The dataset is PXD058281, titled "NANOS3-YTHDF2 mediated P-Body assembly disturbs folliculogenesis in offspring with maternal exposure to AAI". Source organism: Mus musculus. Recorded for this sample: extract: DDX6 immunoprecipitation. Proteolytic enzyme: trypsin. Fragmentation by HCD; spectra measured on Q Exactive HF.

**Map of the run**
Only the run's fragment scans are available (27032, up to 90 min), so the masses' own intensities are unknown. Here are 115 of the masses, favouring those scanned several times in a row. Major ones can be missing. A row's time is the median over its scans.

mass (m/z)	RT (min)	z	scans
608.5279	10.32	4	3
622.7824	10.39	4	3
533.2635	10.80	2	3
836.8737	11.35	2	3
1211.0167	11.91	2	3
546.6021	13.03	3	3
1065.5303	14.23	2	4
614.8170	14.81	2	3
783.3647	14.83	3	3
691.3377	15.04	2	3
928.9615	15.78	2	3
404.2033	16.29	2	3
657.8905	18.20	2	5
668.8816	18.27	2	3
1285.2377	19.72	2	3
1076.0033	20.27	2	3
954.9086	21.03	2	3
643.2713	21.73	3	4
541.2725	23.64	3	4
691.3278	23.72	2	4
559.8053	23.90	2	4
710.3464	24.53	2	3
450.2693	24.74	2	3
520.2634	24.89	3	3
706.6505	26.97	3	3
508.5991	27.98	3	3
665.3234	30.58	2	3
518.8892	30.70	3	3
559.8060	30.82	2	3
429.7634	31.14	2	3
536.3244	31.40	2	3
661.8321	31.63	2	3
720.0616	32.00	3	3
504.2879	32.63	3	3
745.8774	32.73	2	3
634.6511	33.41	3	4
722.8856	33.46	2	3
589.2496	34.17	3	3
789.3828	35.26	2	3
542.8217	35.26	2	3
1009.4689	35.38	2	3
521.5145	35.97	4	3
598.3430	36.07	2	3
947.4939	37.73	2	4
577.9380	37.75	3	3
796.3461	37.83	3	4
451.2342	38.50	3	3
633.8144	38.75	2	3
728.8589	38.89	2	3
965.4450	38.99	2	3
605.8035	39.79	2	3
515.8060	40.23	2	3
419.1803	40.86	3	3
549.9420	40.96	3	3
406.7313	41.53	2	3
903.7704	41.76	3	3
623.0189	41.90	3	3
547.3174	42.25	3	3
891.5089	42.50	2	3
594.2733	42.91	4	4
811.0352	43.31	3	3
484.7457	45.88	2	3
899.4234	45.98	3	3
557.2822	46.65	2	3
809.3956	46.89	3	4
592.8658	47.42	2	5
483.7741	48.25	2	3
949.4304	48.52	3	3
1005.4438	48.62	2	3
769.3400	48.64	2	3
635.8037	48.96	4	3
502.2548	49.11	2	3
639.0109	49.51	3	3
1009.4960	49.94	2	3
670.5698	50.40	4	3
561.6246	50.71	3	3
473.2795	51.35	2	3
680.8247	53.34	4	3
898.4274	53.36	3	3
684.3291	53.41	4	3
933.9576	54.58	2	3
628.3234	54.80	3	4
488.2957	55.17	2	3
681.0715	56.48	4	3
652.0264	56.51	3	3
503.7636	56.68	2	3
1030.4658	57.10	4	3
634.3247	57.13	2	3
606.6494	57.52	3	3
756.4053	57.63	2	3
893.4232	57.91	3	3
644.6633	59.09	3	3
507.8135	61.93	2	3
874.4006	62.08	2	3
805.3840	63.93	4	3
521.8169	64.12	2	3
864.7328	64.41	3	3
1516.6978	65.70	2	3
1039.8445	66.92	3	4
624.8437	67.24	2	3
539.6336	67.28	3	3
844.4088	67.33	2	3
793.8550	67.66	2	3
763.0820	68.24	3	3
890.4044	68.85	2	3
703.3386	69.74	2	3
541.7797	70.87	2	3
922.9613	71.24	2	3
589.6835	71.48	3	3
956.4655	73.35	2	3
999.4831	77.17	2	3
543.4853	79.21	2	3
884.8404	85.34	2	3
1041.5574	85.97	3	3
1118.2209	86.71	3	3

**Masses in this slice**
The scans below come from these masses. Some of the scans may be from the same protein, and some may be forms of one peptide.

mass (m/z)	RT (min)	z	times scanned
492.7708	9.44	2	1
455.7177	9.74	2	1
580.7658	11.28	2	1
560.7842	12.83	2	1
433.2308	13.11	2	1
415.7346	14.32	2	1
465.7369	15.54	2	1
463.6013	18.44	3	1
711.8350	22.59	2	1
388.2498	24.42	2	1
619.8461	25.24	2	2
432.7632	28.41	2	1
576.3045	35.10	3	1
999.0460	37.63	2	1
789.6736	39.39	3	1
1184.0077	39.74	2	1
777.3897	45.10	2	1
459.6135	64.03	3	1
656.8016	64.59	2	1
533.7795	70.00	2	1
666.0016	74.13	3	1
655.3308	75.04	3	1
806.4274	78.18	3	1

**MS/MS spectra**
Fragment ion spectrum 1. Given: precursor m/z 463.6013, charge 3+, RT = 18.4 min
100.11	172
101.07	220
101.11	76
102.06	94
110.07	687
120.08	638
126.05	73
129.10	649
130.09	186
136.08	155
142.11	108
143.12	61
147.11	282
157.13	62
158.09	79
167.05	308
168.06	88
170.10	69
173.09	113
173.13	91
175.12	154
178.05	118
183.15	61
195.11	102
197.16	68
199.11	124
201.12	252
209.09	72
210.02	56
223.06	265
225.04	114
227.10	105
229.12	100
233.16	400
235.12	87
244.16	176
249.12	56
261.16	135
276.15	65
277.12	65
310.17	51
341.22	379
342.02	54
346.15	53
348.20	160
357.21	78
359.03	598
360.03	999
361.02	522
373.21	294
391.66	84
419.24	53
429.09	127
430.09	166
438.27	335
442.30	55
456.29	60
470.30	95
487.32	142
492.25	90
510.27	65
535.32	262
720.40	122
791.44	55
Hits:
* KLDIQAPLHPEK (prob. 0.99)
Marked peaks:
immonium Q 101.07
a1 101.11
immonium E 102.06
immonium H 110.07
y1-H2O 129.10
y1-NH3 130.09
y1 147.11
b3-H2O^2+ 170.10
y2 276.15
b3 357.21
y3 373.21
b4 470.30
y4-H2O 492.25
y4 510.27
y6 720.40
y7 791.44

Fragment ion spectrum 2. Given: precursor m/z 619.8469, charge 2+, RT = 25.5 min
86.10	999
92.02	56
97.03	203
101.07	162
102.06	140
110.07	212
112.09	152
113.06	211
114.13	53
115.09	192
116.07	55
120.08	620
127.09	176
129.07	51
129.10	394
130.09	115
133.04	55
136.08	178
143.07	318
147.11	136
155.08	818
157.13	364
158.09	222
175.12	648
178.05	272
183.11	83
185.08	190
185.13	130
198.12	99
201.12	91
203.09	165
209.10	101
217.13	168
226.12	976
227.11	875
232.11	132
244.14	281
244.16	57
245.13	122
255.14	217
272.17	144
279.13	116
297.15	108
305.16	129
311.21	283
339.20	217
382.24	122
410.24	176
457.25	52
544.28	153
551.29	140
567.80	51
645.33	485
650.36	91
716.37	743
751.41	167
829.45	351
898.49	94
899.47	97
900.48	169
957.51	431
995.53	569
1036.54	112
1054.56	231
Hits:
* ALPGALATSGQPR (prob. 0.99)
Marked peaks:
immonium L/I 86.10
immonium Q 101.07
immonium R-NH3 112.09
a2 157.13
y1-NH3 158.09
y1 175.12
b2 185.13
int(PGA) 226.12
y2-NH3 255.14
y2 272.17
a4 311.21
b4 339.20
a5 382.24
b5 410.24
y4 457.25
y5 544.28
y6 645.33
y7 716.37
y8 829.45
y9 900.48
y10 957.51
y11 1054.56

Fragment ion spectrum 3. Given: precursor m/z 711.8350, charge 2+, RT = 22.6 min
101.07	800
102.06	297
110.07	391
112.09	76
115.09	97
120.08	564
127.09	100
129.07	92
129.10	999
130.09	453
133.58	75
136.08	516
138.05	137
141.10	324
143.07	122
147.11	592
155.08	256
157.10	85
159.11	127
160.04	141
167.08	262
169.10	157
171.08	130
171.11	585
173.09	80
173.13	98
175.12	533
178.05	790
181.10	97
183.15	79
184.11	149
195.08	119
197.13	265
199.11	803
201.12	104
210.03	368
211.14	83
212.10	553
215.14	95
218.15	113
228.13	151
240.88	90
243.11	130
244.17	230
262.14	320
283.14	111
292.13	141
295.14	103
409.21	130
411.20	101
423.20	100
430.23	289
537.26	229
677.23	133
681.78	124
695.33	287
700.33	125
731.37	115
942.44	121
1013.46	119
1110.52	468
Hits:
* TPNPANQYQFDK (prob. 0.99)
Marked peaks:
immonium Q 101.07
immonium F 120.08
y1-H2O 129.10
y1-NH3 130.09
immonium Y 136.08
y1 147.11
a2 171.11
b2-H2O 181.10
b2 199.11
y2 262.14
int(NPA) 283.14
b3-H2O 295.14
y3 409.21
int(PANQ) 411.20
y4 537.26
y5 700.33
y7 942.44
y8 1013.46
y9 1110.52

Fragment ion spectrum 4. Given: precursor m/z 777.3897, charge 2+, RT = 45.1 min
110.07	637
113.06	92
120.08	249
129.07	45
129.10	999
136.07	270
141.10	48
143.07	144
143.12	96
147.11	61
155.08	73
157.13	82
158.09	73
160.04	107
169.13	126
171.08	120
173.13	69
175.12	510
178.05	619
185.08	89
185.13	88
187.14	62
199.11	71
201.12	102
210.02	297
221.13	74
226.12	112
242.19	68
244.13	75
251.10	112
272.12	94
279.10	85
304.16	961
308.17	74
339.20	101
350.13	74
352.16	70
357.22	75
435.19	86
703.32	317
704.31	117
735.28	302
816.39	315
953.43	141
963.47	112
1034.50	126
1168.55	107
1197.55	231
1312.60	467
Hits:
* LKDYAFIHFDER (prob. 0.99)
Marked peaks:
immonium H 110.07
immonium F 120.08
immonium Y 136.07
y1-NH3 158.09
y1 175.12
b2 242.19
int(KD) 244.13
int(DY-CO) 251.10
int(DY) 279.10
y2 304.16
b3-H2O 339.20
int(DYA) 350.13
b3 357.22
y5 703.32
y6 816.39
y7 963.47
y8 1034.50
y9 1197.55
y10 1312.60

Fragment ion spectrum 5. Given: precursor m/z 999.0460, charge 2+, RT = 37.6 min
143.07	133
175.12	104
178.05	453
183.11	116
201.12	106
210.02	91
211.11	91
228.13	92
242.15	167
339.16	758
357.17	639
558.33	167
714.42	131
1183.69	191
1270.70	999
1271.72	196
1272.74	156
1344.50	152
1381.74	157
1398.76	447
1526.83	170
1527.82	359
Hits:
* Q[+0.9840]VQLQQSGAELVRPGASVK selected as M+1 (prob. 0.70)
* QVQ[+0.9840]LQQSGAELVRPGASVK selected as M+1 (prob. 0.15)
Marked peaks (top candidate):
a2 201.12
b2-H2O 211.11
int(VQ) 228.13
int(QL) 242.15
b3-H2O 339.16
b3 357.17
y6 558.33
y7 714.42
y12 1183.69
y13 1270.70
y14-NH3 1381.74
y14 1398.76
y15 1526.83

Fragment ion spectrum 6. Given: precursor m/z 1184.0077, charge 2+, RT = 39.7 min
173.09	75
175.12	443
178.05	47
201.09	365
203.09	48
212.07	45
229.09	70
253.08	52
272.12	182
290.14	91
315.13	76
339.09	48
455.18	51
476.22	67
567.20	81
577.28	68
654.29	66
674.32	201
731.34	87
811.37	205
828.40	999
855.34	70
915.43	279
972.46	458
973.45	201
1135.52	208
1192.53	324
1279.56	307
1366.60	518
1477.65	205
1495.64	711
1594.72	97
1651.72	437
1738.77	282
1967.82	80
Hits:
* AEAENNSGVESSGYGSPGPTWDR (prob. 0.99)
Marked peaks:
a2 173.09
y1 175.12
b2 201.09
int(NN) 229.09
b3 272.12
y2 290.14
y3 476.22
y4 577.28
int(PGPTWD) 654.29
y5 674.32
y6 731.34
y7-NH3 811.37
y7 828.40
b9-NH3 855.34
y8 915.43
y9 972.46
y10 1135.52
y11 1192.53
y12 1279.56
y13 1366.60
y14-H2O 1477.65
y14 1495.64
y15 1594.72
y16 1651.72
y17 1738.77

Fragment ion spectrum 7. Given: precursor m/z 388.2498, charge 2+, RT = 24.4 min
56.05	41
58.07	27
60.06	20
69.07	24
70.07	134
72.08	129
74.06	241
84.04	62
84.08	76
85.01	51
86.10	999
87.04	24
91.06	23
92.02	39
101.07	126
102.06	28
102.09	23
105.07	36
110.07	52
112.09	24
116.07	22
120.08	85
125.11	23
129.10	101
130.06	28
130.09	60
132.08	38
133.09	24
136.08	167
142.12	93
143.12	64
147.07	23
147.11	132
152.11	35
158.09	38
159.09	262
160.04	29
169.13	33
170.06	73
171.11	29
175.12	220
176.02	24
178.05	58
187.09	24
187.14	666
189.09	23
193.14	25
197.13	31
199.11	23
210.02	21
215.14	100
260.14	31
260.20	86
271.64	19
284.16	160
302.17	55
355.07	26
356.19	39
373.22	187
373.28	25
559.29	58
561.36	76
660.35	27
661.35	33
Hits:
* TLSILTK (prob. 0.15)
* TLSLLTK (prob. 0.15)
* TISILTK (prob. 0.15)
* none of these (prob. 0.55)
I/L variants: identical fragment masses.
Marked peaks (top candidate):
a1 74.06
immonium K-NH3 84.08
immonium L/I 86.10
y1-H2O 129.10
y1-NH3 130.09
y1 147.11
a2 187.14
b2-H2O 197.13
b2 215.14
b3-H2O 284.16
b3 302.17
y5 561.36

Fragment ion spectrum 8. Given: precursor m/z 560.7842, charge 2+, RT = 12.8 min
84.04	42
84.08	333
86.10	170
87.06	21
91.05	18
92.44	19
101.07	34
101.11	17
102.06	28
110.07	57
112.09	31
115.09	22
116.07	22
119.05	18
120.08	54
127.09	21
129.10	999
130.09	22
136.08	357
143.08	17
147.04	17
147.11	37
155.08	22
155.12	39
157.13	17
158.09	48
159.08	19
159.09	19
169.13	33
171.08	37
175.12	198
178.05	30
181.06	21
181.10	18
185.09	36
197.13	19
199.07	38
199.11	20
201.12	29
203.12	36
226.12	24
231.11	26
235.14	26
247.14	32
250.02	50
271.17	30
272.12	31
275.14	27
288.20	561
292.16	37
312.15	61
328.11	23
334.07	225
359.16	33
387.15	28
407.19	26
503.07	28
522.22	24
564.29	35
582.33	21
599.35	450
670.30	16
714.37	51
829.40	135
Hits:
* YKDDPVDLR (prob. 0.99)
Marked peaks:
immonium K-NH3 84.08
immonium L/I 86.10
immonium K 101.11
immonium R-NH3 112.09
immonium Y 136.08
y1-NH3 158.09
int(PV-CO) 169.13
y1 175.12
int(PV) 197.13
y2-NH3 271.17
b2-NH3 275.14
y2 288.20
b2 292.16
int(DPV) 312.15
int(DDP) 328.11
int(KDD) 359.16
b3 407.19
b4 522.22
y5-NH3 582.33
y5 599.35
y6 714.37
y7 829.40

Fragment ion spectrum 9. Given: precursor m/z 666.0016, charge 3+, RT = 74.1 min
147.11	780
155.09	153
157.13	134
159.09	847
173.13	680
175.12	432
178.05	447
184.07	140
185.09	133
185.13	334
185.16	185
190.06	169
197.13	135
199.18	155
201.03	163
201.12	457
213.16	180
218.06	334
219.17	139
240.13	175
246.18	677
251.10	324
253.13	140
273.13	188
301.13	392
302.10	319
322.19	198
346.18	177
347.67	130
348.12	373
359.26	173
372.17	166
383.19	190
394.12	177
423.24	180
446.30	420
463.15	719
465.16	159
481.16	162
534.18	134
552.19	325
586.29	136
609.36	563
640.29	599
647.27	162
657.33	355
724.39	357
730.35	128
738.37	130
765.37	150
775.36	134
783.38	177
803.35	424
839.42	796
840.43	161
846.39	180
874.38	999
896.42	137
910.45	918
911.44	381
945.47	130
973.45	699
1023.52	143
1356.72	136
Hits:
* GC[+57.0215]TALHYAVLADDYSIVK (prob. 0.99)
Marked peaks:
y1 147.11
int(AL-CO) 157.13
int(SI-CO) 173.13
int(AL) 185.13
int(VL-CO) 185.16
a2 190.06
int(SI) 201.12
int(VL) 213.16
b2 218.06
y2 246.18
int(YS) 251.10
int(HY-CO) 273.13
int(HY) 301.13
int(ADD) 302.10
int(ALH) 322.19
y3 359.26
int(HYA) 372.17
int(DDY) 394.12
int(TALH) 423.24
y4 446.30
int(ADDY) 465.16
int(DDYS) 481.16
y5 609.36
b6 640.29
y6 724.39
a7 775.36
b7 803.35
y7 839.42
a8 846.39
b8 874.38
y8 910.45
b9 973.45

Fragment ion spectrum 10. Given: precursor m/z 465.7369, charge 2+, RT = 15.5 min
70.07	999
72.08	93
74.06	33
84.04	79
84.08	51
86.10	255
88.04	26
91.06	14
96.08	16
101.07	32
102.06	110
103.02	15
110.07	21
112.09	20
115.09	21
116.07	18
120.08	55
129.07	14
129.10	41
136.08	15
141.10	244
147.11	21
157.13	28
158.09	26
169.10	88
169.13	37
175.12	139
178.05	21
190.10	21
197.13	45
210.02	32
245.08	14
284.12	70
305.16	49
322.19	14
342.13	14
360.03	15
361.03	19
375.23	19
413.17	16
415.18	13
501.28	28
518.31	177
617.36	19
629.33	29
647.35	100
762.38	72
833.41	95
Hits: none found

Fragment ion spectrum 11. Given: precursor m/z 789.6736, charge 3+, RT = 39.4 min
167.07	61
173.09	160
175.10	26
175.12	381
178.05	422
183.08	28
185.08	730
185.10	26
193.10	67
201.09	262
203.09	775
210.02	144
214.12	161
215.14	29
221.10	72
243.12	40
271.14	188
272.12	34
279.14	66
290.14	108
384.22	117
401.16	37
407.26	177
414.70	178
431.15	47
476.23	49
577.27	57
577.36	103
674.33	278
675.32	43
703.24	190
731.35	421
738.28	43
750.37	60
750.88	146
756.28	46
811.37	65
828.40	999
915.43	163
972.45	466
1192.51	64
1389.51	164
Same neutral mass as scan 6, at another charge and at about the same time. Recurring here: that scan's y2, y3, y4, y5, y6, y7, y8 and y9.
Hits:
* AEAENNSGVESSGYGSPGPTWDR (prob. 0.99)
Marked peaks:
a2 173.09
y1 175.12
b2-H2O 183.08
b2 201.09
b3 272.12
y2 290.14
b4 401.16
y7^2+ 414.70
y3 476.23
y4 577.27
y5 674.33
y6 731.35
b8-NH3 756.28
y7-NH3 811.37
y7 828.40
y8 915.43
y9 972.45

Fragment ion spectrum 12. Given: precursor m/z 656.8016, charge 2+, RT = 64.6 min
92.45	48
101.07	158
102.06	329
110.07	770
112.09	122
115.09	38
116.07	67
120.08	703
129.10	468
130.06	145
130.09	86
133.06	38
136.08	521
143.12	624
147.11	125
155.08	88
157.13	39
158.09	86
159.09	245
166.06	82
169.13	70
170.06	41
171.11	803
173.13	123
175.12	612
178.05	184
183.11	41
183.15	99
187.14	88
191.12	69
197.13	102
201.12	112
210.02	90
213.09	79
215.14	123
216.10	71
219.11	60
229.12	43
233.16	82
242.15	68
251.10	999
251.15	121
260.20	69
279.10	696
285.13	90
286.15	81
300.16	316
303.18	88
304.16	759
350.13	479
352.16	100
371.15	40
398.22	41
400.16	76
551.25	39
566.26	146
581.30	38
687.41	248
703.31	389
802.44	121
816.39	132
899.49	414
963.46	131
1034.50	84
Compared with scan 4, the neutral mass is about 241.18 Da lighter. The peaks in common include scan 4's y1, y2, y5, y6, y7 and y8.
Hits:
* DYAFIHFDER (prob. 0.99)
Marked peaks:
immonium E 102.06
immonium H 110.07
immonium R-NH3 112.09
immonium F 120.08
immonium Y 136.08
y1-NH3 158.09
y1 175.12
int(AF-CO) 191.12
int(AF) 219.11
a2 251.10
int(IH) 251.15
b2 279.10
int(HF) 285.13
y2-H2O 286.15
y2 304.16
b3 350.13
y5^2+ 352.16
int(FIH) 398.22
int(HFD) 400.16
y4 566.26
y5 703.31
y6 816.39
y7 963.46
y8 1034.50

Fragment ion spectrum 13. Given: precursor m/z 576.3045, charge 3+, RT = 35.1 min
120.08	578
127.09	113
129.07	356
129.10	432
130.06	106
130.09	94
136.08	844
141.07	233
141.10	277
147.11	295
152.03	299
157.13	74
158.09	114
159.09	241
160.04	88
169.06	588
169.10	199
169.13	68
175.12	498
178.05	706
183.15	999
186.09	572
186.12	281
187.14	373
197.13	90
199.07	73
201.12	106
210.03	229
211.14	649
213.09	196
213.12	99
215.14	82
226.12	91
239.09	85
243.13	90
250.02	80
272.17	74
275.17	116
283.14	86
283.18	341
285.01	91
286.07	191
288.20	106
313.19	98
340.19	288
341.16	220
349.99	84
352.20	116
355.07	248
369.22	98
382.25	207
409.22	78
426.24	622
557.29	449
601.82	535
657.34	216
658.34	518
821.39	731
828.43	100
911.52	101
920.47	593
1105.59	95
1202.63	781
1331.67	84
Hits:
* GQPLEPK[+57.0215]VYTMGPPR (prob. 0.90)
Marked peaks:
immonium Y 136.08
a2 158.09
b2-NH3 169.06
y1 175.12
int(PL-CO) 183.15
b2 186.09
int(PL) 211.14
int(LE-CO) 215.14
int(QP) 226.12
int(LE) 243.13
y2 272.17
b3 283.14
int(PK[+57.0215]) 283.18
int(PLE) 340.19
y3-NH3 352.20
y3 369.22
int(PK[+57.0215]V) 382.25
y4-NH3 409.22
y4 426.24
y5 557.29
y10^2+ 601.82
y11-H2O^2+ 657.34
y6 658.34
y7 821.39
y8 920.47
y9 1105.59
y10 1202.63
y11 1331.67

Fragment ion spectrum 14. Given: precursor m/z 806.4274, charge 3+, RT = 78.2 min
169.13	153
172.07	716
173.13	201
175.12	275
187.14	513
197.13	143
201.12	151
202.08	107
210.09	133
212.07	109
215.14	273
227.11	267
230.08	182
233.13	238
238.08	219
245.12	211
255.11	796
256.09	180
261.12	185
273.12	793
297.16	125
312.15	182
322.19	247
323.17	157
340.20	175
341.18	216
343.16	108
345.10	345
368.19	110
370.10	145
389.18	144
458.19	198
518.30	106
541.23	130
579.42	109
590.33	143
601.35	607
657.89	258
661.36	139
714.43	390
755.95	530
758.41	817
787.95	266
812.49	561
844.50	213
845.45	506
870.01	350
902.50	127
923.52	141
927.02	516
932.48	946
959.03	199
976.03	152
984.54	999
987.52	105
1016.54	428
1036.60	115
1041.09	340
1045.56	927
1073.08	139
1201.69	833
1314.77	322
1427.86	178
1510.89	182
Hits: no peptide assigned

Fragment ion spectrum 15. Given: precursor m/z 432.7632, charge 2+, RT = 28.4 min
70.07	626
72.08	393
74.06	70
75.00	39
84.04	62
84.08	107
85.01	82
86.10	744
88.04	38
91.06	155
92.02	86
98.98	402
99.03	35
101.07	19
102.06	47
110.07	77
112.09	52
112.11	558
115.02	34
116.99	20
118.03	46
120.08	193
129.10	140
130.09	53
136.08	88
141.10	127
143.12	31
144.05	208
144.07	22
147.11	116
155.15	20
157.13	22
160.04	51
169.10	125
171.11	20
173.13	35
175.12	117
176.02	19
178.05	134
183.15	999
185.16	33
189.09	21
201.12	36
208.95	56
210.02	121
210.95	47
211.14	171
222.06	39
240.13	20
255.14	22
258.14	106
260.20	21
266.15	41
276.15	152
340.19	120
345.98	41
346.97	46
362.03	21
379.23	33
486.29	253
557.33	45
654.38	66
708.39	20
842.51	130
Hits:
* LPPAPEIK (prob. 0.70)
* none of these (prob. 0.30)
Marked peaks:
immonium P 70.07
immonium E-H2O 84.04
immonium K-NH3 84.08
immonium L/I 86.10
immonium E 102.06
y1-H2O 129.10
y1-NH3 130.09
y1 147.11
a2 183.15
b2 211.14
y2 260.20
int(PPA) 266.15
int(PEI) 340.19
b4 379.23
y4 486.29
y5 557.33
y6 654.38

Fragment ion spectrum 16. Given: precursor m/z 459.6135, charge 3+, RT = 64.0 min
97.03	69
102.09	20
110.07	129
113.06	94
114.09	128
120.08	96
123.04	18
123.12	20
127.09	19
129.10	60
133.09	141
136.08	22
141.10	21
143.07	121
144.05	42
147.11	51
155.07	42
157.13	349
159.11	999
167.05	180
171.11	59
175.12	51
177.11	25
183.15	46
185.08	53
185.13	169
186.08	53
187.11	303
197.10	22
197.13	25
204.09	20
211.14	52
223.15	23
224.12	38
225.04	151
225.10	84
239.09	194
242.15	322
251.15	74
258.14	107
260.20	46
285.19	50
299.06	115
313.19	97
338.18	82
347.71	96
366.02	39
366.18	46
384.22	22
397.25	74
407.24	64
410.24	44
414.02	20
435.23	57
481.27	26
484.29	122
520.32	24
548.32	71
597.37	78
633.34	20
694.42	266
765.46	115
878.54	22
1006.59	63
Hits:
* SVAIGALAPLSHLK (prob. 0.99)
Marked peaks:
immonium H 110.07
y1-H2O 129.10
y1 147.11
int(AI-CO) 157.13
a2 159.11
int(VA) 171.11
int(PL-CO) 183.15
int(AI) 185.13
b2 187.11
int(SH-CO) 197.10
int(PL) 211.14
int(HL-CO) 223.15
int(SH) 225.10
int(AIG) 242.15
int(HL) 251.15
b3 258.14
y2 260.20
int(AIGA) 313.19
int(LSH) 338.18
y6^2+ 347.71
y3 397.25
b5-H2O 410.24
int(PLSH) 435.23
b6-H2O 481.27
y4 484.29
int(PLSHL) 548.32
y5 597.37
y6 694.42
y7 765.46
y8 878.54
y10 1006.59

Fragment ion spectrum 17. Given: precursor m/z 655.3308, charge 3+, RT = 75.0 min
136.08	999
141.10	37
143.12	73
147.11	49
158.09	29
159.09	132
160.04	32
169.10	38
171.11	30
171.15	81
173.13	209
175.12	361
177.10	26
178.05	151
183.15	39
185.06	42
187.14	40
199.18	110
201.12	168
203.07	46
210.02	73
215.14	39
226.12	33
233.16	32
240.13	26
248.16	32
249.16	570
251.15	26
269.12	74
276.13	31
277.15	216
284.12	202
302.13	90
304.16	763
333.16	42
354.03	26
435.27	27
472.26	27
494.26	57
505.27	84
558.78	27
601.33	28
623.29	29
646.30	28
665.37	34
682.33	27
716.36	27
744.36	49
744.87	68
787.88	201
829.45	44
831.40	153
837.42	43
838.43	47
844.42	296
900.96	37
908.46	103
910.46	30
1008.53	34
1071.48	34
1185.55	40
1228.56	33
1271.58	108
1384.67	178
Hits:
* YLLSLEEERPALMDER (prob. 0.99)
Marked peaks:
immonium Y 136.08
int(PA-CO) 141.10
y1-NH3 158.09
int(PA) 169.10
int(LS-CO) 173.13
y1 175.12
int(LS) 201.12
a2 249.16
b2 277.15
y2 304.16
y8^2+ 494.26
y9^2+ 558.78
y10^2+ 623.29
y12^2+ 744.36
y13^2+ 787.88
y7 831.40
y14^2+ 844.42
y15^2+ 900.96
y10-NH3 1228.56

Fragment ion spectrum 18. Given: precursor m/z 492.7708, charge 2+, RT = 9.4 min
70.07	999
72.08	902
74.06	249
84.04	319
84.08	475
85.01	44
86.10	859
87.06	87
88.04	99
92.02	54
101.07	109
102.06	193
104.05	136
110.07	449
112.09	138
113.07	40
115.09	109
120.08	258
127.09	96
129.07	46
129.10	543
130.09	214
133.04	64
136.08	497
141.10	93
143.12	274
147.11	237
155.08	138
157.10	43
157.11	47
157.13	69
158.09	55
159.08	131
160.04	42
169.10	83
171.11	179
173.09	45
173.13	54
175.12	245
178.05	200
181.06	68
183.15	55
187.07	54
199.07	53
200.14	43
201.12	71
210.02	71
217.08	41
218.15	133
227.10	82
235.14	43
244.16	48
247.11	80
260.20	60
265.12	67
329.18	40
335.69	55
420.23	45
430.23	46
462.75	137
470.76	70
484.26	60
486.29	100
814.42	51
Hits:
* VASGPSPEIK (prob. 0.99)
Marked peaks:
immonium P 70.07
immonium V 72.08
immonium E-H2O 84.04
immonium K-NH3 84.08
immonium L/I 86.10
immonium E 102.06
y1-H2O 129.10
y1-NH3 130.09
a2 143.12
y1 147.11
b2 171.11
y2 260.20
y6^2+ 335.69
precursor-NH3^2+ 484.26
y4 486.29
y8 814.42

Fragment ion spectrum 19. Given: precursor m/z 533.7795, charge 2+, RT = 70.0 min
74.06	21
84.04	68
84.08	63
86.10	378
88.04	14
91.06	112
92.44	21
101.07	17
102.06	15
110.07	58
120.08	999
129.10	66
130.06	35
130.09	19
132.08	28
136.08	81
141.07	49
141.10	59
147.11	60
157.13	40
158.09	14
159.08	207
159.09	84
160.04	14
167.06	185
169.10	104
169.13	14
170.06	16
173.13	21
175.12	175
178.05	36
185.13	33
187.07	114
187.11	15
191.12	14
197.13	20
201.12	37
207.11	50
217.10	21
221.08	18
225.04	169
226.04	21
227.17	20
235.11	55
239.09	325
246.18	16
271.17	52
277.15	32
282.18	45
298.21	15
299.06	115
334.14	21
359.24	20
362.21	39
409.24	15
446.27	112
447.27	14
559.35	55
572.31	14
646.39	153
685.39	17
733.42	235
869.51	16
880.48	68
Hits:
* DAFSSLSALR (prob. 0.99)
Marked peaks:
immonium L/I 86.10
a1 88.04
immonium F 120.08
int(AL-CO) 157.13
y1-NH3 158.09
a2 159.08
int(SL-CO) 173.13
y1 175.12
int(AL) 185.13
b2 187.07
int(SL) 201.12
int(FS-CO) 207.11
int(FS-H2O) 217.10
int(FS) 235.11
y2-NH3 271.17
b3 334.14
y3 359.24
y4 446.27
y5 559.35
y6 646.39
y7 733.42
y8 880.48

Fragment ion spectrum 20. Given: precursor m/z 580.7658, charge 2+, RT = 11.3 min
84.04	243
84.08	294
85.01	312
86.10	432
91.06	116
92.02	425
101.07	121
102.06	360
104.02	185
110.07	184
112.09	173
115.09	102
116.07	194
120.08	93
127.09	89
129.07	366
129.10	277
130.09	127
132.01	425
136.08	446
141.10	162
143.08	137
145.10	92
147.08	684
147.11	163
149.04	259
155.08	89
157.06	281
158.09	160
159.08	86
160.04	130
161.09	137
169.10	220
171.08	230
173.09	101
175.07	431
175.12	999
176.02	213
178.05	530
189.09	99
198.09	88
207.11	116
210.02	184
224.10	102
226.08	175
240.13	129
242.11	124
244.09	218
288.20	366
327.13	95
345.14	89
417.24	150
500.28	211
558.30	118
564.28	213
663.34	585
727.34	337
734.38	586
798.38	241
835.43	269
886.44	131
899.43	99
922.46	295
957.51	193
Hits:
* SSSTAYM[+15.9949]ELR (prob. 0.99)
Marked peaks:
immonium E-H2O 84.04
immonium L/I 86.10
immonium E 102.06
immonium R-NH3 112.09
immonium Y 136.08
a2 147.08
b2-H2O 157.06
y1-NH3 158.09
b2 175.07
y1 175.12
b3-H2O 244.09
y2 288.20
b4-H2O 345.14
y3 417.24
y4-CH4SO 500.28
y4 564.28
y5-CH4SO 663.34
y5 727.34
y6-CH4SO 734.38
y6 798.38
y7-CH4SO 835.43
y7 899.43
y8-CH4SO 922.46

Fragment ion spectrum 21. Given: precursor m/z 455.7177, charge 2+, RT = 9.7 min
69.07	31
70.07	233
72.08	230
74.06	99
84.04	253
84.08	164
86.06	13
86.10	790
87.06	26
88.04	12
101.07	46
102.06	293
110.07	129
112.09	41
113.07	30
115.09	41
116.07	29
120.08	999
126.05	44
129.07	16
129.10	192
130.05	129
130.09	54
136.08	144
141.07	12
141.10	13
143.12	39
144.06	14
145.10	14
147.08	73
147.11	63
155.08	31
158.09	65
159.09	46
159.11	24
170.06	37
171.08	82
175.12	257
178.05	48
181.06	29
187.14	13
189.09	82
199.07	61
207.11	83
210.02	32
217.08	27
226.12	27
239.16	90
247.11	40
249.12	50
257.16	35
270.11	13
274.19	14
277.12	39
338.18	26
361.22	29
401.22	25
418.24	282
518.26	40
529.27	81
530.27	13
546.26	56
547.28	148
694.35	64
Hits:
* ESFEGSVR (prob. 0.99)
Marked peaks:
immonium V 72.08
immonium E-H2O 84.04
a1 102.06
immonium R-NH3 112.09
immonium F 120.08
y1-NH3 158.09
y1 175.12
a2 189.09
b2-H2O 199.07
b2 217.08
int(FE-CO) 249.12
y2-NH3 257.16
y2 274.19
int(FE) 277.12
y3 361.22
y4-NH3 401.22
y4 418.24
y5-H2O 529.27
y5 547.28
y6 694.35

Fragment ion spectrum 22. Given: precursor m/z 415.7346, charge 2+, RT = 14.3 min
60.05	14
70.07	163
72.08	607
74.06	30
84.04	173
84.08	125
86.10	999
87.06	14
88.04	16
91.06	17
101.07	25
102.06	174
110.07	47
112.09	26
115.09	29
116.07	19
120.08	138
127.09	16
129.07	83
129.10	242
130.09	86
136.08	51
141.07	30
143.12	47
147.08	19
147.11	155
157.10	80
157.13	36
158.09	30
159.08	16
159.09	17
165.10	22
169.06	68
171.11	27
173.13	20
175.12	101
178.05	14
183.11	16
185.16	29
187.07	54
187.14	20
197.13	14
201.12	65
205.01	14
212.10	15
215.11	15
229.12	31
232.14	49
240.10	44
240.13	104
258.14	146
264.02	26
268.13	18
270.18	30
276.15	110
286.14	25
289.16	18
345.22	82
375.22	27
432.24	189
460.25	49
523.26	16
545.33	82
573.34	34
Hits:
* EGVLGVEK (prob. 0.99)
Marked peaks:
immonium V 72.08
immonium E-H2O 84.04
immonium K-NH3 84.08
immonium L/I 86.10
a1 102.06
y1-H2O 129.10
y1-NH3 130.09
int(LG-CO) 143.12
y1 147.11
int(GV) 157.10
a2 159.08
b2-H2O 169.06
int(LG) 171.11
b2 187.07
int(VE-CO) 201.12
int(VE) 229.12
a3 258.14
b3-H2O 268.13
int(GVL) 270.18
y2 276.15
b3 286.14
y3 375.22
y4 432.24
y5 545.33

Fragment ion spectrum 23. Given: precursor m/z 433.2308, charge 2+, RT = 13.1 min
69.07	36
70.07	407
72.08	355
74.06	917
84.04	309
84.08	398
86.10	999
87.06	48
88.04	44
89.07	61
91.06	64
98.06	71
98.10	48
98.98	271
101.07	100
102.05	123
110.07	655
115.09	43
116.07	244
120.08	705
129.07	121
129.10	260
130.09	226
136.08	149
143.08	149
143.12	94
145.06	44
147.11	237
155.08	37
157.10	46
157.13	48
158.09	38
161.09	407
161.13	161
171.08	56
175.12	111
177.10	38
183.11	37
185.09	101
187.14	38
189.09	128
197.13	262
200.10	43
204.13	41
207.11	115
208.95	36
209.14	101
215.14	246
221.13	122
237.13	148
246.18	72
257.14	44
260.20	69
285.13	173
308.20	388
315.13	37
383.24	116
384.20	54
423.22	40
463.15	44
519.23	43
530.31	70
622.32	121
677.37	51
Hits:
* TSFFHVK (prob. 0.99)
Marked peaks:
immonium V 72.08
a1 74.06
immonium K-NH3 84.08
immonium H 110.07
immonium F 120.08
y1-H2O 129.10
y1-NH3 130.09
y1 147.11
a2 161.09
b2-H2O 171.08
b2 189.09
y2 246.18
y3 383.24
int(FHV) 384.20
int(SFFH) 519.23
y4 530.31
y5 677.37

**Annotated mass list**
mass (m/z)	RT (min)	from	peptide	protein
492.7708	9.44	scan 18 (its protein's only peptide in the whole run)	VASGPSPEIK	Nphp4 (rests on one peptide)
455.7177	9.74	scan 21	ESFEGSVR	Ncl
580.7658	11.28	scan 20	SSSTAYM[+15.9949]ELR	MAb 31C6 heavy chain (A0A0B6VMB2)
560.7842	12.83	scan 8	YKDDPVDLR	Thrap3
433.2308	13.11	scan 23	TSFFHVK	Ap2m1
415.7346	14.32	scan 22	EGVLGVEK	Ap3d1
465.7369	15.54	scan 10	not assigned	-
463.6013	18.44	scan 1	KLDIQAPLHPEK	Clpb
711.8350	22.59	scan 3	TPNPANQYQFDK	Thoc5
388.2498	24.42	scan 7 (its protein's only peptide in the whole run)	TLSILTK (only a guess)	Mxd1, if the peptide is right (rests on one peptide)
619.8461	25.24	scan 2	ALPGALATSGQPR	Islr
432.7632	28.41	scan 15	LPPAPEIK (uncertain)	Tec, if the peptide is right
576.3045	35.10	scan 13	GQPLEPK[+57.0215]VYTMGPPR	-
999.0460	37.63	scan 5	Q[+0.9840]VQLQQSGAELVRPGASVK selected as M+1 (uncertain)	a variant or close relative of MAb 31C6 heavy chain (A0A0B6VMB2)
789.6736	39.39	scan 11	AEAENNSGVESSGYGSPGPTWDR	a variant or close relative of Dhx9
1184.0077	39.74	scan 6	AEAENNSGVESSGYGSPGPTWDR	a variant or close relative of Dhx9
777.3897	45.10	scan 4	LKDYAFIHFDER	Syncrip
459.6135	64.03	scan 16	SVAIGALAPLSHLK	Islr
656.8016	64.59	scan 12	DYAFIHFDER	Syncrip
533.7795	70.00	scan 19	DAFSSLSALR	Islr
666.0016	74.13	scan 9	GC[+57.0215]TALHYAVLADDYSIVK	Clpb
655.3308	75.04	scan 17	YLLSLEEERPALMDER	Patl1
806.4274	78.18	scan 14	not assigned	-

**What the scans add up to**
- Scans 1 and 9: 2 peptides of Mitochondrial disaggregase (Clpb, Q60649). These scans cover residues 236-253 and 661-672 of its 677 residues.
- Scans 2, 16 and 19: 3 peptides of Immunoglobulin superfamily containing leucine-rich repeat protein (Islr, Q6GU68). These scans cover residues 88-101, 140-149 and 291-303 of its 428 residues.
- Scans 4 and 12: 2 peptides of Heterogeneous nuclear ribonucleoprotein Q (Syncrip, Q7TMK9). These scans cover residues 370-381 of its 623 residues.
- Scans 5 and 20: 2 peptides of MAb 31C6 heavy chain (HC, A0A0B6VMB2) or of its close relatives.